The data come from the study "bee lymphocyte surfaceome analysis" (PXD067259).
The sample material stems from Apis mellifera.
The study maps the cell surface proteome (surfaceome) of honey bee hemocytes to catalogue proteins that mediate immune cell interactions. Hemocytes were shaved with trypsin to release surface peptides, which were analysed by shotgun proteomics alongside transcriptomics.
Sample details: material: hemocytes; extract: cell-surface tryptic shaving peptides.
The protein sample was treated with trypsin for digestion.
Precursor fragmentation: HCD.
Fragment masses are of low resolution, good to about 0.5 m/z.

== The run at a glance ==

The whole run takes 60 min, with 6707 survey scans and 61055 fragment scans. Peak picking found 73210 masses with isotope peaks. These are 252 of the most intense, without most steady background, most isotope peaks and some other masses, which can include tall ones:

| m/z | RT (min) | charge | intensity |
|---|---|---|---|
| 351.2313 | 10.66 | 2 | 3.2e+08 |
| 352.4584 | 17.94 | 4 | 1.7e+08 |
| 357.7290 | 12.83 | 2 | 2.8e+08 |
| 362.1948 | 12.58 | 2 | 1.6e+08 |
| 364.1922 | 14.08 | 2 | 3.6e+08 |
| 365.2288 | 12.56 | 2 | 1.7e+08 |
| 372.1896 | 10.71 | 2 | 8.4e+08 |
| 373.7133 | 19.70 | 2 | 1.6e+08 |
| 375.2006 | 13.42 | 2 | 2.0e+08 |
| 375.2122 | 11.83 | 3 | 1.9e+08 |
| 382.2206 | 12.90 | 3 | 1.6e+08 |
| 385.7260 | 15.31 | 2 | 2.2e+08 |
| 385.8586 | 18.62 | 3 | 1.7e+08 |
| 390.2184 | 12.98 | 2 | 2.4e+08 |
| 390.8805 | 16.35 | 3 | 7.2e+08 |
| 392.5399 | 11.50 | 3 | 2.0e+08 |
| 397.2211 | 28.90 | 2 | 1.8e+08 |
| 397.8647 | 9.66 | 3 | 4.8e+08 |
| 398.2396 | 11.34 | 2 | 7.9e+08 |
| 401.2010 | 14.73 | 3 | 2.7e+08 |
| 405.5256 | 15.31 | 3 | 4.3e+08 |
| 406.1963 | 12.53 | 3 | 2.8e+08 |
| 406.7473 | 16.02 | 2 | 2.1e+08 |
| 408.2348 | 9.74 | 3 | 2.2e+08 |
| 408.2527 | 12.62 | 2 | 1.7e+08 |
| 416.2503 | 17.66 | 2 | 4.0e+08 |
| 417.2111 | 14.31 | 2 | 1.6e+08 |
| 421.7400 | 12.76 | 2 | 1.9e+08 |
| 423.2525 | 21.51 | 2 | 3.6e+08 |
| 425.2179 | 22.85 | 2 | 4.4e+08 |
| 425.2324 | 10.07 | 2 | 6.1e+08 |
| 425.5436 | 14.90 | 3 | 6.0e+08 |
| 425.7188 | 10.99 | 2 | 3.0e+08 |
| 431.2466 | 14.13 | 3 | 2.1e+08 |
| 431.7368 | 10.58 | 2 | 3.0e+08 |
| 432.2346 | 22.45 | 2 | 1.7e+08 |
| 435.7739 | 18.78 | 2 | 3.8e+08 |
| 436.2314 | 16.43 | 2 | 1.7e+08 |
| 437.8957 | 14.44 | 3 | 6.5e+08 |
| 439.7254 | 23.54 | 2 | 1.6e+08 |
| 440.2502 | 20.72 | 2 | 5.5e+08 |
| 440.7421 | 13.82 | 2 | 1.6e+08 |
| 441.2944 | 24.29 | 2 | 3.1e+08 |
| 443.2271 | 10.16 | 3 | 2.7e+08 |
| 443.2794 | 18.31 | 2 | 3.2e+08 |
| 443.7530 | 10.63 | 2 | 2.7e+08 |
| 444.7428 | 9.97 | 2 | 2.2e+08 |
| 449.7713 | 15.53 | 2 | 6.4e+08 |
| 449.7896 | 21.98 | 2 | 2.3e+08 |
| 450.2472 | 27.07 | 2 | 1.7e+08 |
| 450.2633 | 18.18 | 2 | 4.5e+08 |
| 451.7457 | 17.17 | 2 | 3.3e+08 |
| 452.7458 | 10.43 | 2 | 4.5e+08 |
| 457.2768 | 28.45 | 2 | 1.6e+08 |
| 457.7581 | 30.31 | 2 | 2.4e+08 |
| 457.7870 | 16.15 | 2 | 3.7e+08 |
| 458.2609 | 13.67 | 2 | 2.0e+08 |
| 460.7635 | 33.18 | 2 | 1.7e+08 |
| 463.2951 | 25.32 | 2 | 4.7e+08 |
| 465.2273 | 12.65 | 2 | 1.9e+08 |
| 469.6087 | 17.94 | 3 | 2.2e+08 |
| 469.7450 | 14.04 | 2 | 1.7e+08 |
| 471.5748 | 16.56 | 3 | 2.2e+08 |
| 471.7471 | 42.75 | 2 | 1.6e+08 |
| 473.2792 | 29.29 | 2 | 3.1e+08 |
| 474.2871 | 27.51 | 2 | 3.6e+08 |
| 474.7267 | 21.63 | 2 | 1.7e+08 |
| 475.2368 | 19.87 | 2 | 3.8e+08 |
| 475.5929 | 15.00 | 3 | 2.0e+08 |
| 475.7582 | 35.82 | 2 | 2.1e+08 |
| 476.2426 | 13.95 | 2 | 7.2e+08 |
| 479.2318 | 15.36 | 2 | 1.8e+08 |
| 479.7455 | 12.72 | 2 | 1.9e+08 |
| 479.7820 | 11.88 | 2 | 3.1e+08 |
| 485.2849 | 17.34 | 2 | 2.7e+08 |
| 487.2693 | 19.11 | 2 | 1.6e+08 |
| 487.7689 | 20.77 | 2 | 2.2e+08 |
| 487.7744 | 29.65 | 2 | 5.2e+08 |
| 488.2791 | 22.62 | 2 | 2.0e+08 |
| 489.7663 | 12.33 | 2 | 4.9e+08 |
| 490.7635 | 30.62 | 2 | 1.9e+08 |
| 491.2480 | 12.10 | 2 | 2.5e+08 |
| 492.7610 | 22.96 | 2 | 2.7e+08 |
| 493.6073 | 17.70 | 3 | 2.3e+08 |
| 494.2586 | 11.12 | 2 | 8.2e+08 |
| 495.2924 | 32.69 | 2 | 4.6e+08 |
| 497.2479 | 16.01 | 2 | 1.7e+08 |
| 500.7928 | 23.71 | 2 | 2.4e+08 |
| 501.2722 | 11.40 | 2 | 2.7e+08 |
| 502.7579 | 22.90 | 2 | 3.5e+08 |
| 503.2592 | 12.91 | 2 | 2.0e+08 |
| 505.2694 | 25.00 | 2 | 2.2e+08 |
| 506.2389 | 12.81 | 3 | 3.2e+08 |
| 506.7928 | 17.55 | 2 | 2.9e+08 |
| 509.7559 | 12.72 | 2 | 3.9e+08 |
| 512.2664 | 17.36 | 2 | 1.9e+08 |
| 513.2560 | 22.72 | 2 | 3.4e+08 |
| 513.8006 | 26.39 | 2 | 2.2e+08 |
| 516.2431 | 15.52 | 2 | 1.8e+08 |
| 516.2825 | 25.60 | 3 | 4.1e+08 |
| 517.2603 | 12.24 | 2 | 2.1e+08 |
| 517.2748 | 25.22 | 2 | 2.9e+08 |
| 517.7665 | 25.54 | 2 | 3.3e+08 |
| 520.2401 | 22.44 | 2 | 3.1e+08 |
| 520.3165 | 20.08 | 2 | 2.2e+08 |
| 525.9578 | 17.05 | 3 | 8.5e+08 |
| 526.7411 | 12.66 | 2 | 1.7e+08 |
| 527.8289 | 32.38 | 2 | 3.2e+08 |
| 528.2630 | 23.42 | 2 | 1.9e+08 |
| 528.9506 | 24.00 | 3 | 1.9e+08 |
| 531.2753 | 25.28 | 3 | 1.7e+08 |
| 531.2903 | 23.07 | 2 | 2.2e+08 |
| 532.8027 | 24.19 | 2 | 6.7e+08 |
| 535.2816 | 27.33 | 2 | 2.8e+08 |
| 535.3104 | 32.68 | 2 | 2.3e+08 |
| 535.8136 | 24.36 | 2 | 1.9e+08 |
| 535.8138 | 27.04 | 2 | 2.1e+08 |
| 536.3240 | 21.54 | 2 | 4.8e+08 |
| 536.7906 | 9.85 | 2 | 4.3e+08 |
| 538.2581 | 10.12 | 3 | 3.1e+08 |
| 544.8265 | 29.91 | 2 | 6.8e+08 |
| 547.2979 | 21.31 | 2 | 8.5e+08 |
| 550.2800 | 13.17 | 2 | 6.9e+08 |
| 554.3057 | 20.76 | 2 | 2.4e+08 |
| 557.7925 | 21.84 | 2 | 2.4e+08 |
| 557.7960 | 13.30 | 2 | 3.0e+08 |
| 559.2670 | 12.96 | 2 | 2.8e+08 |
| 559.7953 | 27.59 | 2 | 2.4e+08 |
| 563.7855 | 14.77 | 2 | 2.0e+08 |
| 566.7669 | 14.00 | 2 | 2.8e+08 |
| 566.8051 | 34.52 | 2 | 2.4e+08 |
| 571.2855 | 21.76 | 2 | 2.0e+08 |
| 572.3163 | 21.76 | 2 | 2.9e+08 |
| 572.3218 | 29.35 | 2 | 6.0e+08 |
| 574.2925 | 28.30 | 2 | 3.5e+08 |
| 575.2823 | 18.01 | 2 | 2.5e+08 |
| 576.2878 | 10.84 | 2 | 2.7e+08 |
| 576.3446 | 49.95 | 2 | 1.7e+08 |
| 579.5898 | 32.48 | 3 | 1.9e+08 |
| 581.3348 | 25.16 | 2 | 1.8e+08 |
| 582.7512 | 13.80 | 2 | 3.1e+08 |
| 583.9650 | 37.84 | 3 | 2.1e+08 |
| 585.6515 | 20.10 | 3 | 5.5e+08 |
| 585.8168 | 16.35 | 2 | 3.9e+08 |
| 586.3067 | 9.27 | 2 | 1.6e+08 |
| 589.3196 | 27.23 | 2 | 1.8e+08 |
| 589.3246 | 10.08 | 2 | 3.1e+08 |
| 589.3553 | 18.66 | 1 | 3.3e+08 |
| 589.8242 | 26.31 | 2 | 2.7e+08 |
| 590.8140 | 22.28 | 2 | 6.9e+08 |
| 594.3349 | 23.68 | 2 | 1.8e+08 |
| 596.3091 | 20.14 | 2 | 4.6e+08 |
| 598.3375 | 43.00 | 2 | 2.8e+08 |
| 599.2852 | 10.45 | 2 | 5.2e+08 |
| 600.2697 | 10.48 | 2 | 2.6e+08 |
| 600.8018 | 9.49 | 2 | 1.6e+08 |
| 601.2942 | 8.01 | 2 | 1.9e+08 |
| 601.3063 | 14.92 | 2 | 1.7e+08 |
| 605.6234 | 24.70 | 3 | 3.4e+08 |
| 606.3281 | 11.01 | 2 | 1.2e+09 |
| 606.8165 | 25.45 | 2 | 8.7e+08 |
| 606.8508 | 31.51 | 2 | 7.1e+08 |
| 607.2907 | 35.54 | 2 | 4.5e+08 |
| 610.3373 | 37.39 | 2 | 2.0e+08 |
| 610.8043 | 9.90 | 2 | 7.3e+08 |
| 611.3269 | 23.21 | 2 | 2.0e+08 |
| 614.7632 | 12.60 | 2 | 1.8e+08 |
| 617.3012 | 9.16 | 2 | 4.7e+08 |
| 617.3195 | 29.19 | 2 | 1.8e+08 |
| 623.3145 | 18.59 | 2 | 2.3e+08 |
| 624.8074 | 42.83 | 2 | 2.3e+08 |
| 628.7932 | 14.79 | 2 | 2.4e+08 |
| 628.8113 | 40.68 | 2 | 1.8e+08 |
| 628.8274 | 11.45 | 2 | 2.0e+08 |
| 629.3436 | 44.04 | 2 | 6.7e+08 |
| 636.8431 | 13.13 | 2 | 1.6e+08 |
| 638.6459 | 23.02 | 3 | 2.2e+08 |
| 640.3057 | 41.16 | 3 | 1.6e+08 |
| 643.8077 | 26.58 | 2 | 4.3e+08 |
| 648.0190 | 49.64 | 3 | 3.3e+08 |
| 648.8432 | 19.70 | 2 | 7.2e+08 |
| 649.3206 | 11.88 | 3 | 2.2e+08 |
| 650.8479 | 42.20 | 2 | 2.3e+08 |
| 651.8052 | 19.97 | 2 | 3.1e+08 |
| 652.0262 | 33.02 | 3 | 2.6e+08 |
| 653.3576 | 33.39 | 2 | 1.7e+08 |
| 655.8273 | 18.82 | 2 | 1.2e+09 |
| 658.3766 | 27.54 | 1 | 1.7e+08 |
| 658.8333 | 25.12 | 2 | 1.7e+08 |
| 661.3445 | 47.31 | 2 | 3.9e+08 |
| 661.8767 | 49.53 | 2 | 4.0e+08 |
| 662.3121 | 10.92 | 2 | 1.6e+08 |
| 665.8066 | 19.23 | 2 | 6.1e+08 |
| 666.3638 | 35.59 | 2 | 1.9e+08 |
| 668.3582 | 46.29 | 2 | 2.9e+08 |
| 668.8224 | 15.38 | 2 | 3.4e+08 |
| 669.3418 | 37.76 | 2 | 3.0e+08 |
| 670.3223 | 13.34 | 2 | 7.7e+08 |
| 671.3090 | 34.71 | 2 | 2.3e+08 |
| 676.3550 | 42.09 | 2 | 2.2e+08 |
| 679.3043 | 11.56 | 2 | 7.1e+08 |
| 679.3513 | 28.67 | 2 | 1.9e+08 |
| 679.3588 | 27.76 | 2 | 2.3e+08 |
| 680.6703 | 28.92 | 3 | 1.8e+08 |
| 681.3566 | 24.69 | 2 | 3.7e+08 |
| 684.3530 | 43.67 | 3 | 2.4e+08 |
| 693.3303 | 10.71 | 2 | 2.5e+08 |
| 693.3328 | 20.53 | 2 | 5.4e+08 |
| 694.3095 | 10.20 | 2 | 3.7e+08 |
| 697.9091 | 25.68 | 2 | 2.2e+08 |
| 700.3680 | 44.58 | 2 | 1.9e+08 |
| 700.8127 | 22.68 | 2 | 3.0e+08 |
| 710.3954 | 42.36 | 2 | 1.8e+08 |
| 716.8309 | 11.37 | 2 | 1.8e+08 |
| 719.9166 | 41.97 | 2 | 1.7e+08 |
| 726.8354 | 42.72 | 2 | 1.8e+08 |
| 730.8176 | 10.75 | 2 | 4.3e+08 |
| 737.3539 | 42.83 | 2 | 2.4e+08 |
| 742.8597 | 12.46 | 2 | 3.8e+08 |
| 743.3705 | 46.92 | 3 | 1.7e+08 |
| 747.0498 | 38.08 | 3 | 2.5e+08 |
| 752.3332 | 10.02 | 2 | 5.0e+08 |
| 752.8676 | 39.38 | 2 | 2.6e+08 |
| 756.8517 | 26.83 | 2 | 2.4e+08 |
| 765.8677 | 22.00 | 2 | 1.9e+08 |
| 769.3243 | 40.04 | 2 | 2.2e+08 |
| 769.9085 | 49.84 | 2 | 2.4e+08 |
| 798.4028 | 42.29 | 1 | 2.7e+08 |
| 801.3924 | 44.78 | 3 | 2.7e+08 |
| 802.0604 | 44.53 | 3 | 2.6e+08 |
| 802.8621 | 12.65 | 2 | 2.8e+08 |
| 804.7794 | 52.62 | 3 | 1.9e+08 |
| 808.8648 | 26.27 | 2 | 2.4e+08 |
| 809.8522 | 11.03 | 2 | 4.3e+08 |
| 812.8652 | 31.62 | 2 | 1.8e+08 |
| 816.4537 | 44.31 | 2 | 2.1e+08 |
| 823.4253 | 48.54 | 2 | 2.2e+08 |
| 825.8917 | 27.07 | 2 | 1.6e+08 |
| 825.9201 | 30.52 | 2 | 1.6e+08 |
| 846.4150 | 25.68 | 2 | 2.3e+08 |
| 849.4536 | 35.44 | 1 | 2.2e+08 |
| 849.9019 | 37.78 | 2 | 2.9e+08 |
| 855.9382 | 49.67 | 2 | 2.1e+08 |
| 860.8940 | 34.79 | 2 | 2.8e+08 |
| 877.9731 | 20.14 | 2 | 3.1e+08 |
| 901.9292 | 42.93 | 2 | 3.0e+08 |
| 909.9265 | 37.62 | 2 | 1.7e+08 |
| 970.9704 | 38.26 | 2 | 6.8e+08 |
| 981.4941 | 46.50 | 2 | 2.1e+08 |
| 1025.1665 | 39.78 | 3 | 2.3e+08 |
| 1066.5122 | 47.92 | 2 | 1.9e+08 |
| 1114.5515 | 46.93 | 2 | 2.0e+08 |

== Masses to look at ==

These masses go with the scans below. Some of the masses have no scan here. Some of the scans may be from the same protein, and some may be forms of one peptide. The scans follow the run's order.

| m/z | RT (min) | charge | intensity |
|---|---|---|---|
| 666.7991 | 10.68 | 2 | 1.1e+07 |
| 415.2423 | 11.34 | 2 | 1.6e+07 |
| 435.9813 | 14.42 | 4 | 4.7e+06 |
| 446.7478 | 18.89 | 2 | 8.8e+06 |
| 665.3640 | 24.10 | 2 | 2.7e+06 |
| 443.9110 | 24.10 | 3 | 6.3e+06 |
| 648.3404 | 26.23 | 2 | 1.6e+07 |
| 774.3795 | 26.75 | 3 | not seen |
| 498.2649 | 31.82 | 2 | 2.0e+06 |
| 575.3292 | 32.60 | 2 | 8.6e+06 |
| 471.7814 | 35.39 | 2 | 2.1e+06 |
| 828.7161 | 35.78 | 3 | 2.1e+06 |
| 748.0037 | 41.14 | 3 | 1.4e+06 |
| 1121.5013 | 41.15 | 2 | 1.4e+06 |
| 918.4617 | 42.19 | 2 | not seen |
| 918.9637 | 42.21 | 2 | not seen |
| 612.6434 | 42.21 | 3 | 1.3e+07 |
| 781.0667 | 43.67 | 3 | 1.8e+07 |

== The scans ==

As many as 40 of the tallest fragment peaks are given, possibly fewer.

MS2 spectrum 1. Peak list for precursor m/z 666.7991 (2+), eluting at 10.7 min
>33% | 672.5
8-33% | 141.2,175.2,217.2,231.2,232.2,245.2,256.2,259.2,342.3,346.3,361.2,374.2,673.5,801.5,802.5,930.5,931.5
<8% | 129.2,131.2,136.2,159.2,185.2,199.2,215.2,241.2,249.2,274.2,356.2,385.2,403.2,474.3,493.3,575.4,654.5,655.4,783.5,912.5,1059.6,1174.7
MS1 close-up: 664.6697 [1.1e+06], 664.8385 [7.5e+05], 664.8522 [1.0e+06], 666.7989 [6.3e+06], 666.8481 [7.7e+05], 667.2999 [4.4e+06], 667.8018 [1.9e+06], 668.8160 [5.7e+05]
Matched peaks:
131.2  a(2)
141.2  b(2)-H2O
159.2  b(2)
175.2  y(1)
215.2  y(2)-NH3
232.2  y(2)
256.2  b(3)-H2O
274.2  b(3)
361.2  y(3)
385.2  b(4)-H2O
403.2  b(4)
474.3  y(4)
575.4  y(5)
654.5  y(6)-H2O
655.4  y(6)-NH3
672.5  y(6)
673.5  y(6) isotope
783.5  y(7)-H2O
801.5  y(7)
802.5  y(7) isotope
912.5  y(8)-H2O
930.5  y(8)
931.5  y(8) isotope
1059.6  y(9)
1174.7  y(10)
Plausible peptides: {"GTDEEEPTIEGR": "99%"}

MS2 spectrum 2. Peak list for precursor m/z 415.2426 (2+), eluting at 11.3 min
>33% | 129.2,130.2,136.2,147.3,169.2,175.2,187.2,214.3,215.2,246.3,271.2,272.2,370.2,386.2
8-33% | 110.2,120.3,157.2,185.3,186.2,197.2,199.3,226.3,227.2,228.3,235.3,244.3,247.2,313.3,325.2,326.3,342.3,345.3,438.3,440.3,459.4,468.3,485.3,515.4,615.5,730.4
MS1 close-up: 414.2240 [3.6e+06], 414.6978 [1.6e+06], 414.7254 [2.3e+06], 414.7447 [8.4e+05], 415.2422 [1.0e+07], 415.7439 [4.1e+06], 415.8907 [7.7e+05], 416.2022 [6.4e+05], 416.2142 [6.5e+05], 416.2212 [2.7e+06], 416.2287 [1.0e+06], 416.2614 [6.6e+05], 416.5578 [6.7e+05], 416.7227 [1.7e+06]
Matched peaks:
129.2  y(1)-H2O
147.3  y(1)
187.2  a(2)
197.2  b(2)-H2O
244.3  a(3)
246.3  y(2)
345.3  y(3)
459.4  y(4)
468.3  b(5)-NH3
485.3  b(5)
615.5  y(6)
730.4  y(7)
Plausible peptides: {"VDGVNVVK": "99%"}

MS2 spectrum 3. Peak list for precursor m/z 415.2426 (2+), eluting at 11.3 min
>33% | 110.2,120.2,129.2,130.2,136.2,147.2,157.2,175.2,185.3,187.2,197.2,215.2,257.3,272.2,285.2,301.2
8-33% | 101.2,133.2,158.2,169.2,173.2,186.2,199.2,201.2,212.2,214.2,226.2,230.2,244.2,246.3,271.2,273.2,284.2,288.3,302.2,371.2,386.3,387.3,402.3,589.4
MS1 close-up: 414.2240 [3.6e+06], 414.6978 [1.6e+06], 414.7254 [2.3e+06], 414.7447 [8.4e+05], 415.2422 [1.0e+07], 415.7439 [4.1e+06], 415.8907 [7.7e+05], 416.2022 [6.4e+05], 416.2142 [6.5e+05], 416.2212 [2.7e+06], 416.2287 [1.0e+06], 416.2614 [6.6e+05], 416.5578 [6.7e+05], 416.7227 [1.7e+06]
Matched peaks:
129.2  y(1)-H2O
147.2  y(1)
187.2  a(2)
197.2  b(2)-H2O
215.2  b(2)
230.2  y(4)^2
244.2  a(3)
246.3  y(2)
272.2  b(3)
371.2  b(4)
Plausible peptides: {"VDGVNVVK": "95%"}

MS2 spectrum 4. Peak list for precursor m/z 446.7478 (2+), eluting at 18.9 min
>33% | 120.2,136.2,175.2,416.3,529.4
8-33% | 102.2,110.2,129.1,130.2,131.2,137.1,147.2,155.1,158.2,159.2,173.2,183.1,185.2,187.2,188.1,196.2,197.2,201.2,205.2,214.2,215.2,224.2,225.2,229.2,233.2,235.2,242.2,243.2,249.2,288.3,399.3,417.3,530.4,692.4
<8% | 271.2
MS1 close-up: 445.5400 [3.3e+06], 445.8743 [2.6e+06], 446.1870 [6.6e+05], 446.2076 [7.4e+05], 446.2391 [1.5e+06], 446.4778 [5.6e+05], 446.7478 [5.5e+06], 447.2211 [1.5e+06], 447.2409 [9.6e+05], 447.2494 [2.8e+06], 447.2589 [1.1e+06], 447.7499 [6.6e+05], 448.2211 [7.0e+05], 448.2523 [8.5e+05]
Matched peaks:
102.2  a(1)
136.2  immonium Y
173.2  a(2)
175.2  y(1)
183.1  b(2)-H2O
201.2  b(2)
271.2  y(2)-NH3
288.3  y(2)
399.3  y(3)-NH3
416.3  y(3)
417.3  y(3) isotope
529.4  y(4)
530.4  y(4) isotope
692.4  y(5)
Plausible peptides: {"EAYLQLR": "99%"}

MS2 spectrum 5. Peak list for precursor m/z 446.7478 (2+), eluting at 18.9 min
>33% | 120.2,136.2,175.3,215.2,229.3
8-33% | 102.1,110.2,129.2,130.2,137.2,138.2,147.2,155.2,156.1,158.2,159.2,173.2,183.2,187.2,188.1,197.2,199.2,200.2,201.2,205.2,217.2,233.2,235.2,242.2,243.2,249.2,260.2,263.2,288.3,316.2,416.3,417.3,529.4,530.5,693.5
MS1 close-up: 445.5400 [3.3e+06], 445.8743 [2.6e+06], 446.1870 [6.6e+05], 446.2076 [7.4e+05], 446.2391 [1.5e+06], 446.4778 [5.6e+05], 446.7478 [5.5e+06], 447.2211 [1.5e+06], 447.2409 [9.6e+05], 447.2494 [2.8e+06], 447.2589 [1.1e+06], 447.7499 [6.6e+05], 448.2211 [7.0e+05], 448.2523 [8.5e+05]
The same precursor as scan 4 and at about the same time. Shared peaks include that scan's b(2), y(1), y(2), y(3) and y(4).
Matched peaks:
102.1  a(1)
136.2  immonium Y
158.2  y(1)-NH3
173.2  a(2)
175.3  y(1)
183.2  b(2)-H2O
201.2  b(2)
288.3  y(2)
416.3  y(3)
529.4  y(4)
Plausible peptides: {"EAYLQLR": "98%"}

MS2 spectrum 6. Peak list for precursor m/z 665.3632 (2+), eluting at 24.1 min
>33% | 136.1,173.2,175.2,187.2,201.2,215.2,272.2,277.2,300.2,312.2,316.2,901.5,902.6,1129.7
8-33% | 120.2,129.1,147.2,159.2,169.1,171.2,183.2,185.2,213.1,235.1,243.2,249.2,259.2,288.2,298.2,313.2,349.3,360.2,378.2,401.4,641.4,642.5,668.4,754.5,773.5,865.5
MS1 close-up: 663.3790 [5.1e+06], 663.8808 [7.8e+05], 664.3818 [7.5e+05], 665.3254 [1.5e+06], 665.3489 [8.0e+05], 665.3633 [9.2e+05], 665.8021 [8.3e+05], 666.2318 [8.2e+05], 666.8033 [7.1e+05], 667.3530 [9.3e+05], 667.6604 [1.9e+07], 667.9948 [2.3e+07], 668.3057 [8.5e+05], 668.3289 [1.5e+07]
Matched peaks:
173.2  a(2)
175.2  y(1)
183.2  b(2)-H2O
201.2  b(2)
272.2  y(2)
288.2  a(3)
298.2  b(3)-H2O
316.2  b(3)
401.4  a(4)
642.5  y(5)
773.5  y(6)
901.5  y(7)
1129.7  y(9)
Plausible peptides: {"TVDIQMEIKPR": "99%"}

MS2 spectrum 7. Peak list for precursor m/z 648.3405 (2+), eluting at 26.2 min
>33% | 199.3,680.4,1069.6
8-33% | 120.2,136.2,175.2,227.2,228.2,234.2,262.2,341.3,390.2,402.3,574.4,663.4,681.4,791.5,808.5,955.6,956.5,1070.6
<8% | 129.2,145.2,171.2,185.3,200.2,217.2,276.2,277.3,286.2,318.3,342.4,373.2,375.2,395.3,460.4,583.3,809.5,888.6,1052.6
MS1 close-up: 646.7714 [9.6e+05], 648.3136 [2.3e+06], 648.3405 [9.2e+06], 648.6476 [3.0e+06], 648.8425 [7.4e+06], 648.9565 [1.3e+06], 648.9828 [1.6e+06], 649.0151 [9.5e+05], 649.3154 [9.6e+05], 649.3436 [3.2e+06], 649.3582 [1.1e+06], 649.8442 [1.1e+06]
Matched peaks:
120.2  immonium F
136.2  immonium Y
175.2  y(1)
199.3  a(2)
227.2  b(2)
341.3  b(3)
395.3  y(3)
460.4  a(4)
583.3  y(5)
663.4  y(6)-NH3
680.4  y(6)
681.4  y(6) isotope
791.5  y(7)-NH3
808.5  y(7)
809.5  y(7) isotope
955.6  y(8)
956.5  y(8) isotope
1052.6  y(9)-NH3
1069.6  y(9)
1070.6  y(9) isotope
Plausible peptides: {"LINFQPSTGYR": "99%"}

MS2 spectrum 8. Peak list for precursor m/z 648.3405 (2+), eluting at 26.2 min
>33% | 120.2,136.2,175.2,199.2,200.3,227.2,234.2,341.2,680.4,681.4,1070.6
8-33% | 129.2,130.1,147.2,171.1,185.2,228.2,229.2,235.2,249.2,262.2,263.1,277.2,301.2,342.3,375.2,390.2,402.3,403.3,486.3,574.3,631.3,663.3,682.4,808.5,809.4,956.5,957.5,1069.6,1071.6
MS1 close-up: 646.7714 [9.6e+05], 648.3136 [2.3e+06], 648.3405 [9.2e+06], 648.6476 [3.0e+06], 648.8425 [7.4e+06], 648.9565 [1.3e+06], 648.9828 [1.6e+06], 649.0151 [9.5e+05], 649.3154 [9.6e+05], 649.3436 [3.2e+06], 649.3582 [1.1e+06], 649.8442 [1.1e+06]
Same precursor as scan 7 and at about the same time. The peaks in common include that scan's b(2), b(3), y(1), y(6), y(7) and y(9).
Matched peaks:
120.2  immonium F
136.2  immonium Y
175.2  y(1)
199.2  a(2)
227.2  b(2)
341.2  b(3)
663.3  y(6)-NH3
680.4  y(6)
808.5  y(7)
1069.6  y(9)
Plausible peptides: {"LINFQPSTGYR": "99%"}

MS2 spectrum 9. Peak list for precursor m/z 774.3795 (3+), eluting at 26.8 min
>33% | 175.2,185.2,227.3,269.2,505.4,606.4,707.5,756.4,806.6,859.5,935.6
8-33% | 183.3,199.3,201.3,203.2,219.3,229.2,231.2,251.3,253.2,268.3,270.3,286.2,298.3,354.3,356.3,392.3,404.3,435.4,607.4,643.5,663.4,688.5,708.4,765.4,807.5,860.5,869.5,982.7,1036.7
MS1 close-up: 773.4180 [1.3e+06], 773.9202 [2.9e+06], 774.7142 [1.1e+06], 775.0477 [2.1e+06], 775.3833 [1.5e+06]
Matched peaks:
175.2  y(1)
183.3  a(2)
253.2  y(4)^2
286.2  y(2)-NH3
354.3  y(6)^2
404.3  y(3)
435.4  b(7)^2
505.4  y(4)
606.4  y(5)
643.5  b(11)^2
707.5  y(6)
708.4  y(6) isotope
806.6  y(7)
807.5  y(7) isotope
869.5  b(7)
935.6  y(8)
982.7  b(8)
1036.7  y(9)
Plausible peptides: {"LPNYHDELTTTTEVTTTTQR": "99%"}

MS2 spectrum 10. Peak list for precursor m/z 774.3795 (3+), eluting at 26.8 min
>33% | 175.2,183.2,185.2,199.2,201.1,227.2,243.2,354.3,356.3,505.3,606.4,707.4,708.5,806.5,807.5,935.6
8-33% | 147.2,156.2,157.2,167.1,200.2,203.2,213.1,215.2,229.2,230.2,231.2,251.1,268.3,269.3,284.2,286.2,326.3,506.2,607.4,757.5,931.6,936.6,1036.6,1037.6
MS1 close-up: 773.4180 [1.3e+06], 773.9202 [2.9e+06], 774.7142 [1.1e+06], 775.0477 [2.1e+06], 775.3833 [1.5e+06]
The same precursor as scan 9 and at about the same time. Recurring here: that scan's y(1), y(4), y(5), y(6), y(6)^2, y(7), y(8) and y(9).
Matched peaks:
175.2  y(1)
183.2  a(2)
286.2  y(2)-NH3
354.3  y(6)^2
505.3  y(4)
606.4  y(5)
707.4  y(6)
806.5  y(7)
935.6  y(8)
936.6  y(8) isotope
1036.6  y(9)
1037.6  y(9) isotope
Plausible peptides: {"LPNYHDELTTTTEVTTTTQR": "90%"}

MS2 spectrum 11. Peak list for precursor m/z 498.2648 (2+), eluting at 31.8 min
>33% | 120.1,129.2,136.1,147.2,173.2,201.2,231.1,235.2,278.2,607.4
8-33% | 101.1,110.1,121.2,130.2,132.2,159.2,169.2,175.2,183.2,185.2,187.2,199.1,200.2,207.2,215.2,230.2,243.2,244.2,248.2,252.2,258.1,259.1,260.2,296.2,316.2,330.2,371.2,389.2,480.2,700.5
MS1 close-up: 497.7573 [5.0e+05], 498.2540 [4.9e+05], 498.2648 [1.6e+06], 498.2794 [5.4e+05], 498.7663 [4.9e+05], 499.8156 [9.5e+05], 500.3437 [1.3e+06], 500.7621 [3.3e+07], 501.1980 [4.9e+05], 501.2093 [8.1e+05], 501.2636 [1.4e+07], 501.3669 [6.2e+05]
Matched peaks:
101.1  a(1)
120.1  immonium F
129.2  y(1)-H2O
147.2  y(1)
248.2  a(2)
258.1  b(2)-H2O
278.2  y(2)
371.2  b(3)-H2O
389.2  b(3)
607.4  y(5)
700.5  b(6)-H2O
Plausible peptides: {"QFLSLEMK": "98%"}

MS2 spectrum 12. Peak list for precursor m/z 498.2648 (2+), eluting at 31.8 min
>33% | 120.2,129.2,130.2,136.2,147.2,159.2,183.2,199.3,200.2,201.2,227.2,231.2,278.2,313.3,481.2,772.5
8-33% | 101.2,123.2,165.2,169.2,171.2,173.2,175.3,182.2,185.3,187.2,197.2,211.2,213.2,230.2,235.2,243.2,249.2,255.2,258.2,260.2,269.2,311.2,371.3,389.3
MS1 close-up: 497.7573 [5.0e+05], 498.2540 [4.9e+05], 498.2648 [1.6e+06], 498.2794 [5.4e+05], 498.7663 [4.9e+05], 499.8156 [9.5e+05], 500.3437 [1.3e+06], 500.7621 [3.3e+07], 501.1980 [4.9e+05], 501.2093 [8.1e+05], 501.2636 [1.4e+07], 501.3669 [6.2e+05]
Same precursor as scan 11 and at about the same time. The peaks in common include that scan's b(3), y(1) and y(2).
Matched peaks:
101.2  a(1)
120.2  immonium F
129.2  y(1)-H2O
147.2  y(1)
258.2  b(2)-H2O
260.2  y(2)-H2O
278.2  y(2)
371.3  b(3)-H2O
389.3  b(3)
Plausible peptides: {"QFLSLEMK": "70%", "LAEM(ox)FQLK": "5%"}
More than one peptide fits the precursor and some of the fragments.

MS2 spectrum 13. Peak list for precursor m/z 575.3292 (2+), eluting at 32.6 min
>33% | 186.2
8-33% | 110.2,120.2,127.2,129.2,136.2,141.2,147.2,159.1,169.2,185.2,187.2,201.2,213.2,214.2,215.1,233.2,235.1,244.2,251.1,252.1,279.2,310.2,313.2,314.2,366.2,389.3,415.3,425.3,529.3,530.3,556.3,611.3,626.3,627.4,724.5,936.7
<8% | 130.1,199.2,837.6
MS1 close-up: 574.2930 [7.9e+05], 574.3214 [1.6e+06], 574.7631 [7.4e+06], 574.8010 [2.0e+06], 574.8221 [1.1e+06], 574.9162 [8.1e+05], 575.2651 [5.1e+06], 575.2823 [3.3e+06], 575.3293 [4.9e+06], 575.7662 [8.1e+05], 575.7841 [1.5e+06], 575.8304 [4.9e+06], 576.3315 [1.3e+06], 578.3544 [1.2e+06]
Matched peaks:
129.2  y(1)-H2O
136.2  immonium Y
147.2  y(1)
186.2  a(2)
214.2  b(2)
310.2  y(2)
313.2  b(3)
425.3  y(3)
611.3  y(5)
626.3  b(6)
724.5  y(6)
837.6  y(7)
936.7  y(8)
Plausible peptides: {"NVVLLSVDYK": "99%"}

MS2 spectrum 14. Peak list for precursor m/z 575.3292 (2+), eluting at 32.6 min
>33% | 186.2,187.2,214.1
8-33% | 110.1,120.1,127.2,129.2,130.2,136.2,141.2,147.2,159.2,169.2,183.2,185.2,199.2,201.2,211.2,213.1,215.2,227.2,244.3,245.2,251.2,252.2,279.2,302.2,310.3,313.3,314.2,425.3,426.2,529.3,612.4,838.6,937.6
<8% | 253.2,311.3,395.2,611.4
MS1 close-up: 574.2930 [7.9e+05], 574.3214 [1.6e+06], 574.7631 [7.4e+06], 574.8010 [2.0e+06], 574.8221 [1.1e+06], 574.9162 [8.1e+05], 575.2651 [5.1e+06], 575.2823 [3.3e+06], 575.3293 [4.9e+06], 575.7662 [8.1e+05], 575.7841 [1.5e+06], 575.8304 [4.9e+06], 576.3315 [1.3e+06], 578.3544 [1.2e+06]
Same precursor as scan 13 and at about the same time. Shared peaks include that scan's b(2), b(3), y(1), y(2), y(3) and y(5).
Matched peaks:
129.2  y(1)-H2O
136.2  immonium Y
147.2  y(1)
186.2  a(2)
214.1  b(2)
310.3  y(2)
313.3  b(3)
425.3  y(3)
611.4  y(5)
Plausible peptides: {"NVVLLSVDYK": "99%"}

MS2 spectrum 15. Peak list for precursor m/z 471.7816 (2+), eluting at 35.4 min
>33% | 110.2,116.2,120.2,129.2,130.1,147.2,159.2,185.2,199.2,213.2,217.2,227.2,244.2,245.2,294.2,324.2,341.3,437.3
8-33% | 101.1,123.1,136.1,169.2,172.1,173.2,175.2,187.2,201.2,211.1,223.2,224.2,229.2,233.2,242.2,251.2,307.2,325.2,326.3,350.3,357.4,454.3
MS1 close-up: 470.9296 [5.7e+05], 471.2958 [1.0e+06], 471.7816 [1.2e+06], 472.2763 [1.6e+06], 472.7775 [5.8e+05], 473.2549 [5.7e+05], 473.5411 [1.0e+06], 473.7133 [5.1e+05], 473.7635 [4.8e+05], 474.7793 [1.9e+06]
Matched peaks:
110.2  immonium H
120.2  immonium F
129.2  y(1)-H2O
147.2  y(1)
294.2  y(2)
324.2  b(2)
437.3  b(3)
Plausible peptides: {"WHIVIFK": "98%"}

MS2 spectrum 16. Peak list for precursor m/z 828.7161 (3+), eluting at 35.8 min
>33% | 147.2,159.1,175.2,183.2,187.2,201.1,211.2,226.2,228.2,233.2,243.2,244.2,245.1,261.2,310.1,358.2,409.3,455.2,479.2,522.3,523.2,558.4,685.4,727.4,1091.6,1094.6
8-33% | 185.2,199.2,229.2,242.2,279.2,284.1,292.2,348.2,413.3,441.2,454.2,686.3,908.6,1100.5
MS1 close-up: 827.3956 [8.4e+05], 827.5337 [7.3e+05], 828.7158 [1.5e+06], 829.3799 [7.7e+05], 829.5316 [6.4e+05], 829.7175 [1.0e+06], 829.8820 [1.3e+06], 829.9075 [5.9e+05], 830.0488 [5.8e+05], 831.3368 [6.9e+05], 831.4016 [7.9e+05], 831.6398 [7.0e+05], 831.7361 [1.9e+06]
Matched peaks:
147.2  y(1)
243.2  y(2)-H2O
261.2  y(2)
292.2  b(3)-H2O
310.1  b(3)
409.3  b(4)
479.2  y(4)
522.3  b(5)
685.4  b(6)
686.3  b(6) isotope
908.6  y(8)
1091.6  b(9)
1094.6  y(10)
Plausible peptides: {"DGHVLYQYDLGEGETSLQSMNK": "90%"}

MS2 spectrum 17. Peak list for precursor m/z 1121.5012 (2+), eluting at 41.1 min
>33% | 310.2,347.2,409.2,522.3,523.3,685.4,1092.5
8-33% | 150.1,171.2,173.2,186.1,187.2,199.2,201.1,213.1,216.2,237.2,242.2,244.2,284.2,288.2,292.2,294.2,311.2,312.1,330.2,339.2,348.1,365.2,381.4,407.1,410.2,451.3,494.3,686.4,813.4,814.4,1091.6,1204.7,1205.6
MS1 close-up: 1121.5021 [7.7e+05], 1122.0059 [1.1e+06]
Against scan 16, this peptide measures about 242.14 Da lighter. Shared peaks include that scan's b(3), b(4), b(5), b(6) and b(9). Moved by the same mass: that scan's y(4) to 237.2 (y(2) here).
Matched peaks:
150.1  y(1)
173.2  b(2)
237.2  y(2)
292.2  b(3)-H2O
310.2  b(3)
347.2  y(3)-H2O
365.2  y(3)
381.4  a(4)
409.2  b(4)
410.2  b(4) isotope
494.3  a(5)
522.3  b(5)
685.4  b(6)
686.4  b(6) isotope
813.4  b(7)
1091.6  b(9)
1204.7  b(10)
Plausible peptides: {"DGHVLYQYDLGEGETSLQSM": "99%"}

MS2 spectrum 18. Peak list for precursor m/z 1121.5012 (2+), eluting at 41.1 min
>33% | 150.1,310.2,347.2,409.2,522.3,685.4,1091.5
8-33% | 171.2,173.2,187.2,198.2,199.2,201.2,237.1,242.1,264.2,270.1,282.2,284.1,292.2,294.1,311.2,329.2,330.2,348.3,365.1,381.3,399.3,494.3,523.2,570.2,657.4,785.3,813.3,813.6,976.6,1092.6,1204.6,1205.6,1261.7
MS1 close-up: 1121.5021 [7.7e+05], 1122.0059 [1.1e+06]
Same precursor as scan 17 and at about the same time. The peaks in common include scan 17's b(5), b(6), b(7), b(9), b(10), y(1), y(2) and y(3).
Matched peaks:
150.1  y(1)
173.2  b(2)
237.1  y(2)
282.2  a(3)
292.2  b(3)-H2O
310.2  b(3)
347.2  y(3)-H2O
365.1  y(3)
381.3  a(4)
409.2  b(4)
494.3  a(5)
522.3  b(5)
523.2  b(5) isotope
657.4  a(6)
685.4  b(6)
813.6  b(7)
976.6  b(8)
1091.5  b(9)
1092.6  b(9) isotope
1204.6  b(10)
1205.6  b(10) isotope
1261.7  b(11)
Plausible peptides: {"DGHVLYQYDLGEGETSLQSM": "99%"}

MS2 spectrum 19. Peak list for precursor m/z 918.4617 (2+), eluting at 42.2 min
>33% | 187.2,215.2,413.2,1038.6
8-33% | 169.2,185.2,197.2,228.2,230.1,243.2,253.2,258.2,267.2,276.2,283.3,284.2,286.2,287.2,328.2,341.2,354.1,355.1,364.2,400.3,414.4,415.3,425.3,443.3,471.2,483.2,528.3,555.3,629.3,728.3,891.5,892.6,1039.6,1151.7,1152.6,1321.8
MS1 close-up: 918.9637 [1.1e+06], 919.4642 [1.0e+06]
Matched peaks:
187.2  a(2)
197.2  b(2)-H2O
215.2  b(2)
258.2  a(3) or y(2)-H2O
276.2  y(2)
286.2  b(3)
400.3  b(4)
413.2  y(3)
414.4  y(3) isotope
528.3  y(4)
555.3  b(6)-NH3
629.3  y(5)
728.3  y(6)
891.5  y(7)
1038.6  y(8)
1039.6  y(8) isotope
1151.7  y(9)
1152.6  y(9) isotope
1321.8  y(11)
Plausible peptides: {"TLANDGLIFYVTDHEK": "99%"}

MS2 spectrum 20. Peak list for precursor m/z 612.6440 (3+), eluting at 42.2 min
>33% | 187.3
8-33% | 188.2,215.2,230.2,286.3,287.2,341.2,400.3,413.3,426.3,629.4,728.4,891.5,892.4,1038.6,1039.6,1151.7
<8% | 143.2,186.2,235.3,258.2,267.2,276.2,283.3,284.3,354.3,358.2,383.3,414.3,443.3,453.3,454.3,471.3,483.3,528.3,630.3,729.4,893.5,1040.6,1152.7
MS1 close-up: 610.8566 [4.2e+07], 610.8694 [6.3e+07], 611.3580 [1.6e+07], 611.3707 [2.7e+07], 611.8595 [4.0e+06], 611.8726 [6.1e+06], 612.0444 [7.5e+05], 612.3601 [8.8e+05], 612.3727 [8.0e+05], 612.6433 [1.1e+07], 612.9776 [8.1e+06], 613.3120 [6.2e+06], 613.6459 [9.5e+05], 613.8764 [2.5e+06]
Same neutral mass as scan 19, at another charge and at about the same time. Shared peaks include that scan's y(2), y(3), y(4), y(5), y(6), y(7), y(8) and y(9).
Matched peaks:
187.3  a(2)
215.2  b(2)
276.2  y(2)
286.3  b(3)
341.2  y(8)-H2O^3 or y(8)-NH3^3
383.3  b(4)-NH3
400.3  b(4)
413.3  y(3)
414.3  y(3) isotope
528.3  y(4)
629.4  y(5)
630.3  y(5) isotope
728.4  y(6)
729.4  y(6) isotope
891.5  y(7)
892.4  y(7) isotope
1038.6  y(8)
1039.6  y(8) isotope
1151.7  y(9)
1152.7  y(9) isotope
Plausible peptides: {"TLANDGLIFYVTDHEK": "99%"}

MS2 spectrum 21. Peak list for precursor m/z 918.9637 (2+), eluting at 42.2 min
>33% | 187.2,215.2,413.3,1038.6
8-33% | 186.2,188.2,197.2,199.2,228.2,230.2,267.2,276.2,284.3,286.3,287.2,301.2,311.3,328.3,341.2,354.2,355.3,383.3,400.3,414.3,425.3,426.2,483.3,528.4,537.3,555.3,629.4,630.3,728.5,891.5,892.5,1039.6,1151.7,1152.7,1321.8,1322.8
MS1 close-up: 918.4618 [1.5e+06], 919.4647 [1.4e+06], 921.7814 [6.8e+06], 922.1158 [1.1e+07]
Matched peaks:
187.2  a(2)
197.2  b(2)-H2O
215.2  b(2)
276.2  y(2)
286.3  b(3)
383.3  b(4)-NH3
400.3  b(4)
413.3  y(3)
414.3  y(3) isotope
528.4  y(4)
555.3  b(6)-NH3
629.4  y(5)
630.3  y(5) isotope
728.5  y(6)
891.5  y(7)
1038.6  y(8)
1039.6  y(8) isotope
1151.7  y(9)
1152.7  y(9) isotope
1321.8  y(11)
1322.8  y(11) isotope
Plausible peptides: {"TLANDGLIFYVTDHEK with an M+1 precursor": "99%"}

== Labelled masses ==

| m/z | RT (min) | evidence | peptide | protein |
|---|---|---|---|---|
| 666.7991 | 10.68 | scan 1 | GTDEEEPTIEGR | Laminin subunit alpha (A0A7M7MR84) |
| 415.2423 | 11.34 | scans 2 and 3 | VDGVNVVK | Laminin subunit alpha (A0A7M7MR84) |
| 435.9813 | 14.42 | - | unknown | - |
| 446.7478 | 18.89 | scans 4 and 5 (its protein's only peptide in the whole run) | EAYLQLR | NADH dehydrogenase [ubiquinone] 1 beta subcomplex subunit 11, mitochondrial (A0A7M7GXU4) (rests on one peptide) |
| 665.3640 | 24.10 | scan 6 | TVDIQMEIKPR | Laminin subunit alpha (A0A7M7MR84) |
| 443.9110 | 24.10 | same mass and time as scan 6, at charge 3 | TVDIQMEIKPR | Laminin subunit alpha (A0A7M7MR84) |
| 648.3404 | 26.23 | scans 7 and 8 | LINFQPSTGYR | Laminin subunit alpha (A0A7M7MR84) |
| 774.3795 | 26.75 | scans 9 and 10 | LPNYHDELTTTTEVTTTTQR | Laminin subunit alpha (A0A7M7MR84) |
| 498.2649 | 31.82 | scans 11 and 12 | QFLSLEMK | Laminin subunit alpha (A0A7M7MR84) |
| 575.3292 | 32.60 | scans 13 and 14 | NVVLLSVDYK | Laminin subunit alpha (A0A7M7MR84) |
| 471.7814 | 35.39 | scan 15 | WHIVIFK | Laminin subunit alpha (A0A7M7MR84) |
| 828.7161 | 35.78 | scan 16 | DGHVLYQYDLGEGETSLQSMNK | Laminin subunit alpha (A0A7M7MR84) |
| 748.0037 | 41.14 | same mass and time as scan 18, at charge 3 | DGHVLYQYDLGEGETSLQSM | Laminin subunit alpha (A0A7M7MR84) |
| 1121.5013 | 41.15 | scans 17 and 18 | DGHVLYQYDLGEGETSLQSM | Laminin subunit alpha (A0A7M7MR84) |
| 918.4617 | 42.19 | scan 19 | TLANDGLIFYVTDHEK | Laminin subunit alpha (A0A7M7MR84) |
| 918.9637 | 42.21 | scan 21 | TLANDGLIFYVTDHEK with an M+1 precursor | Laminin subunit alpha (A0A7M7MR84) |
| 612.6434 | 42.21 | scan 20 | TLANDGLIFYVTDHEK | Laminin subunit alpha (A0A7M7MR84) |
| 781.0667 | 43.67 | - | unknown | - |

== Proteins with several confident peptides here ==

- Scans 1, 2, 3, 6, 7, 8, 9, 10, 11, 13, 14, 15, 16, 17, 18, 19, 20 and 21: 11 peptides of Laminin subunit alpha (LOC412663, A0A7M7MR84). These scans cover residues 2848-2858, 2904-2933, 2955-2962, 3065-3080, 3252-3283, 3391-3397, 3509-3519 and 3582-3591 of its 3665 residues. Scan 12 may belong here too.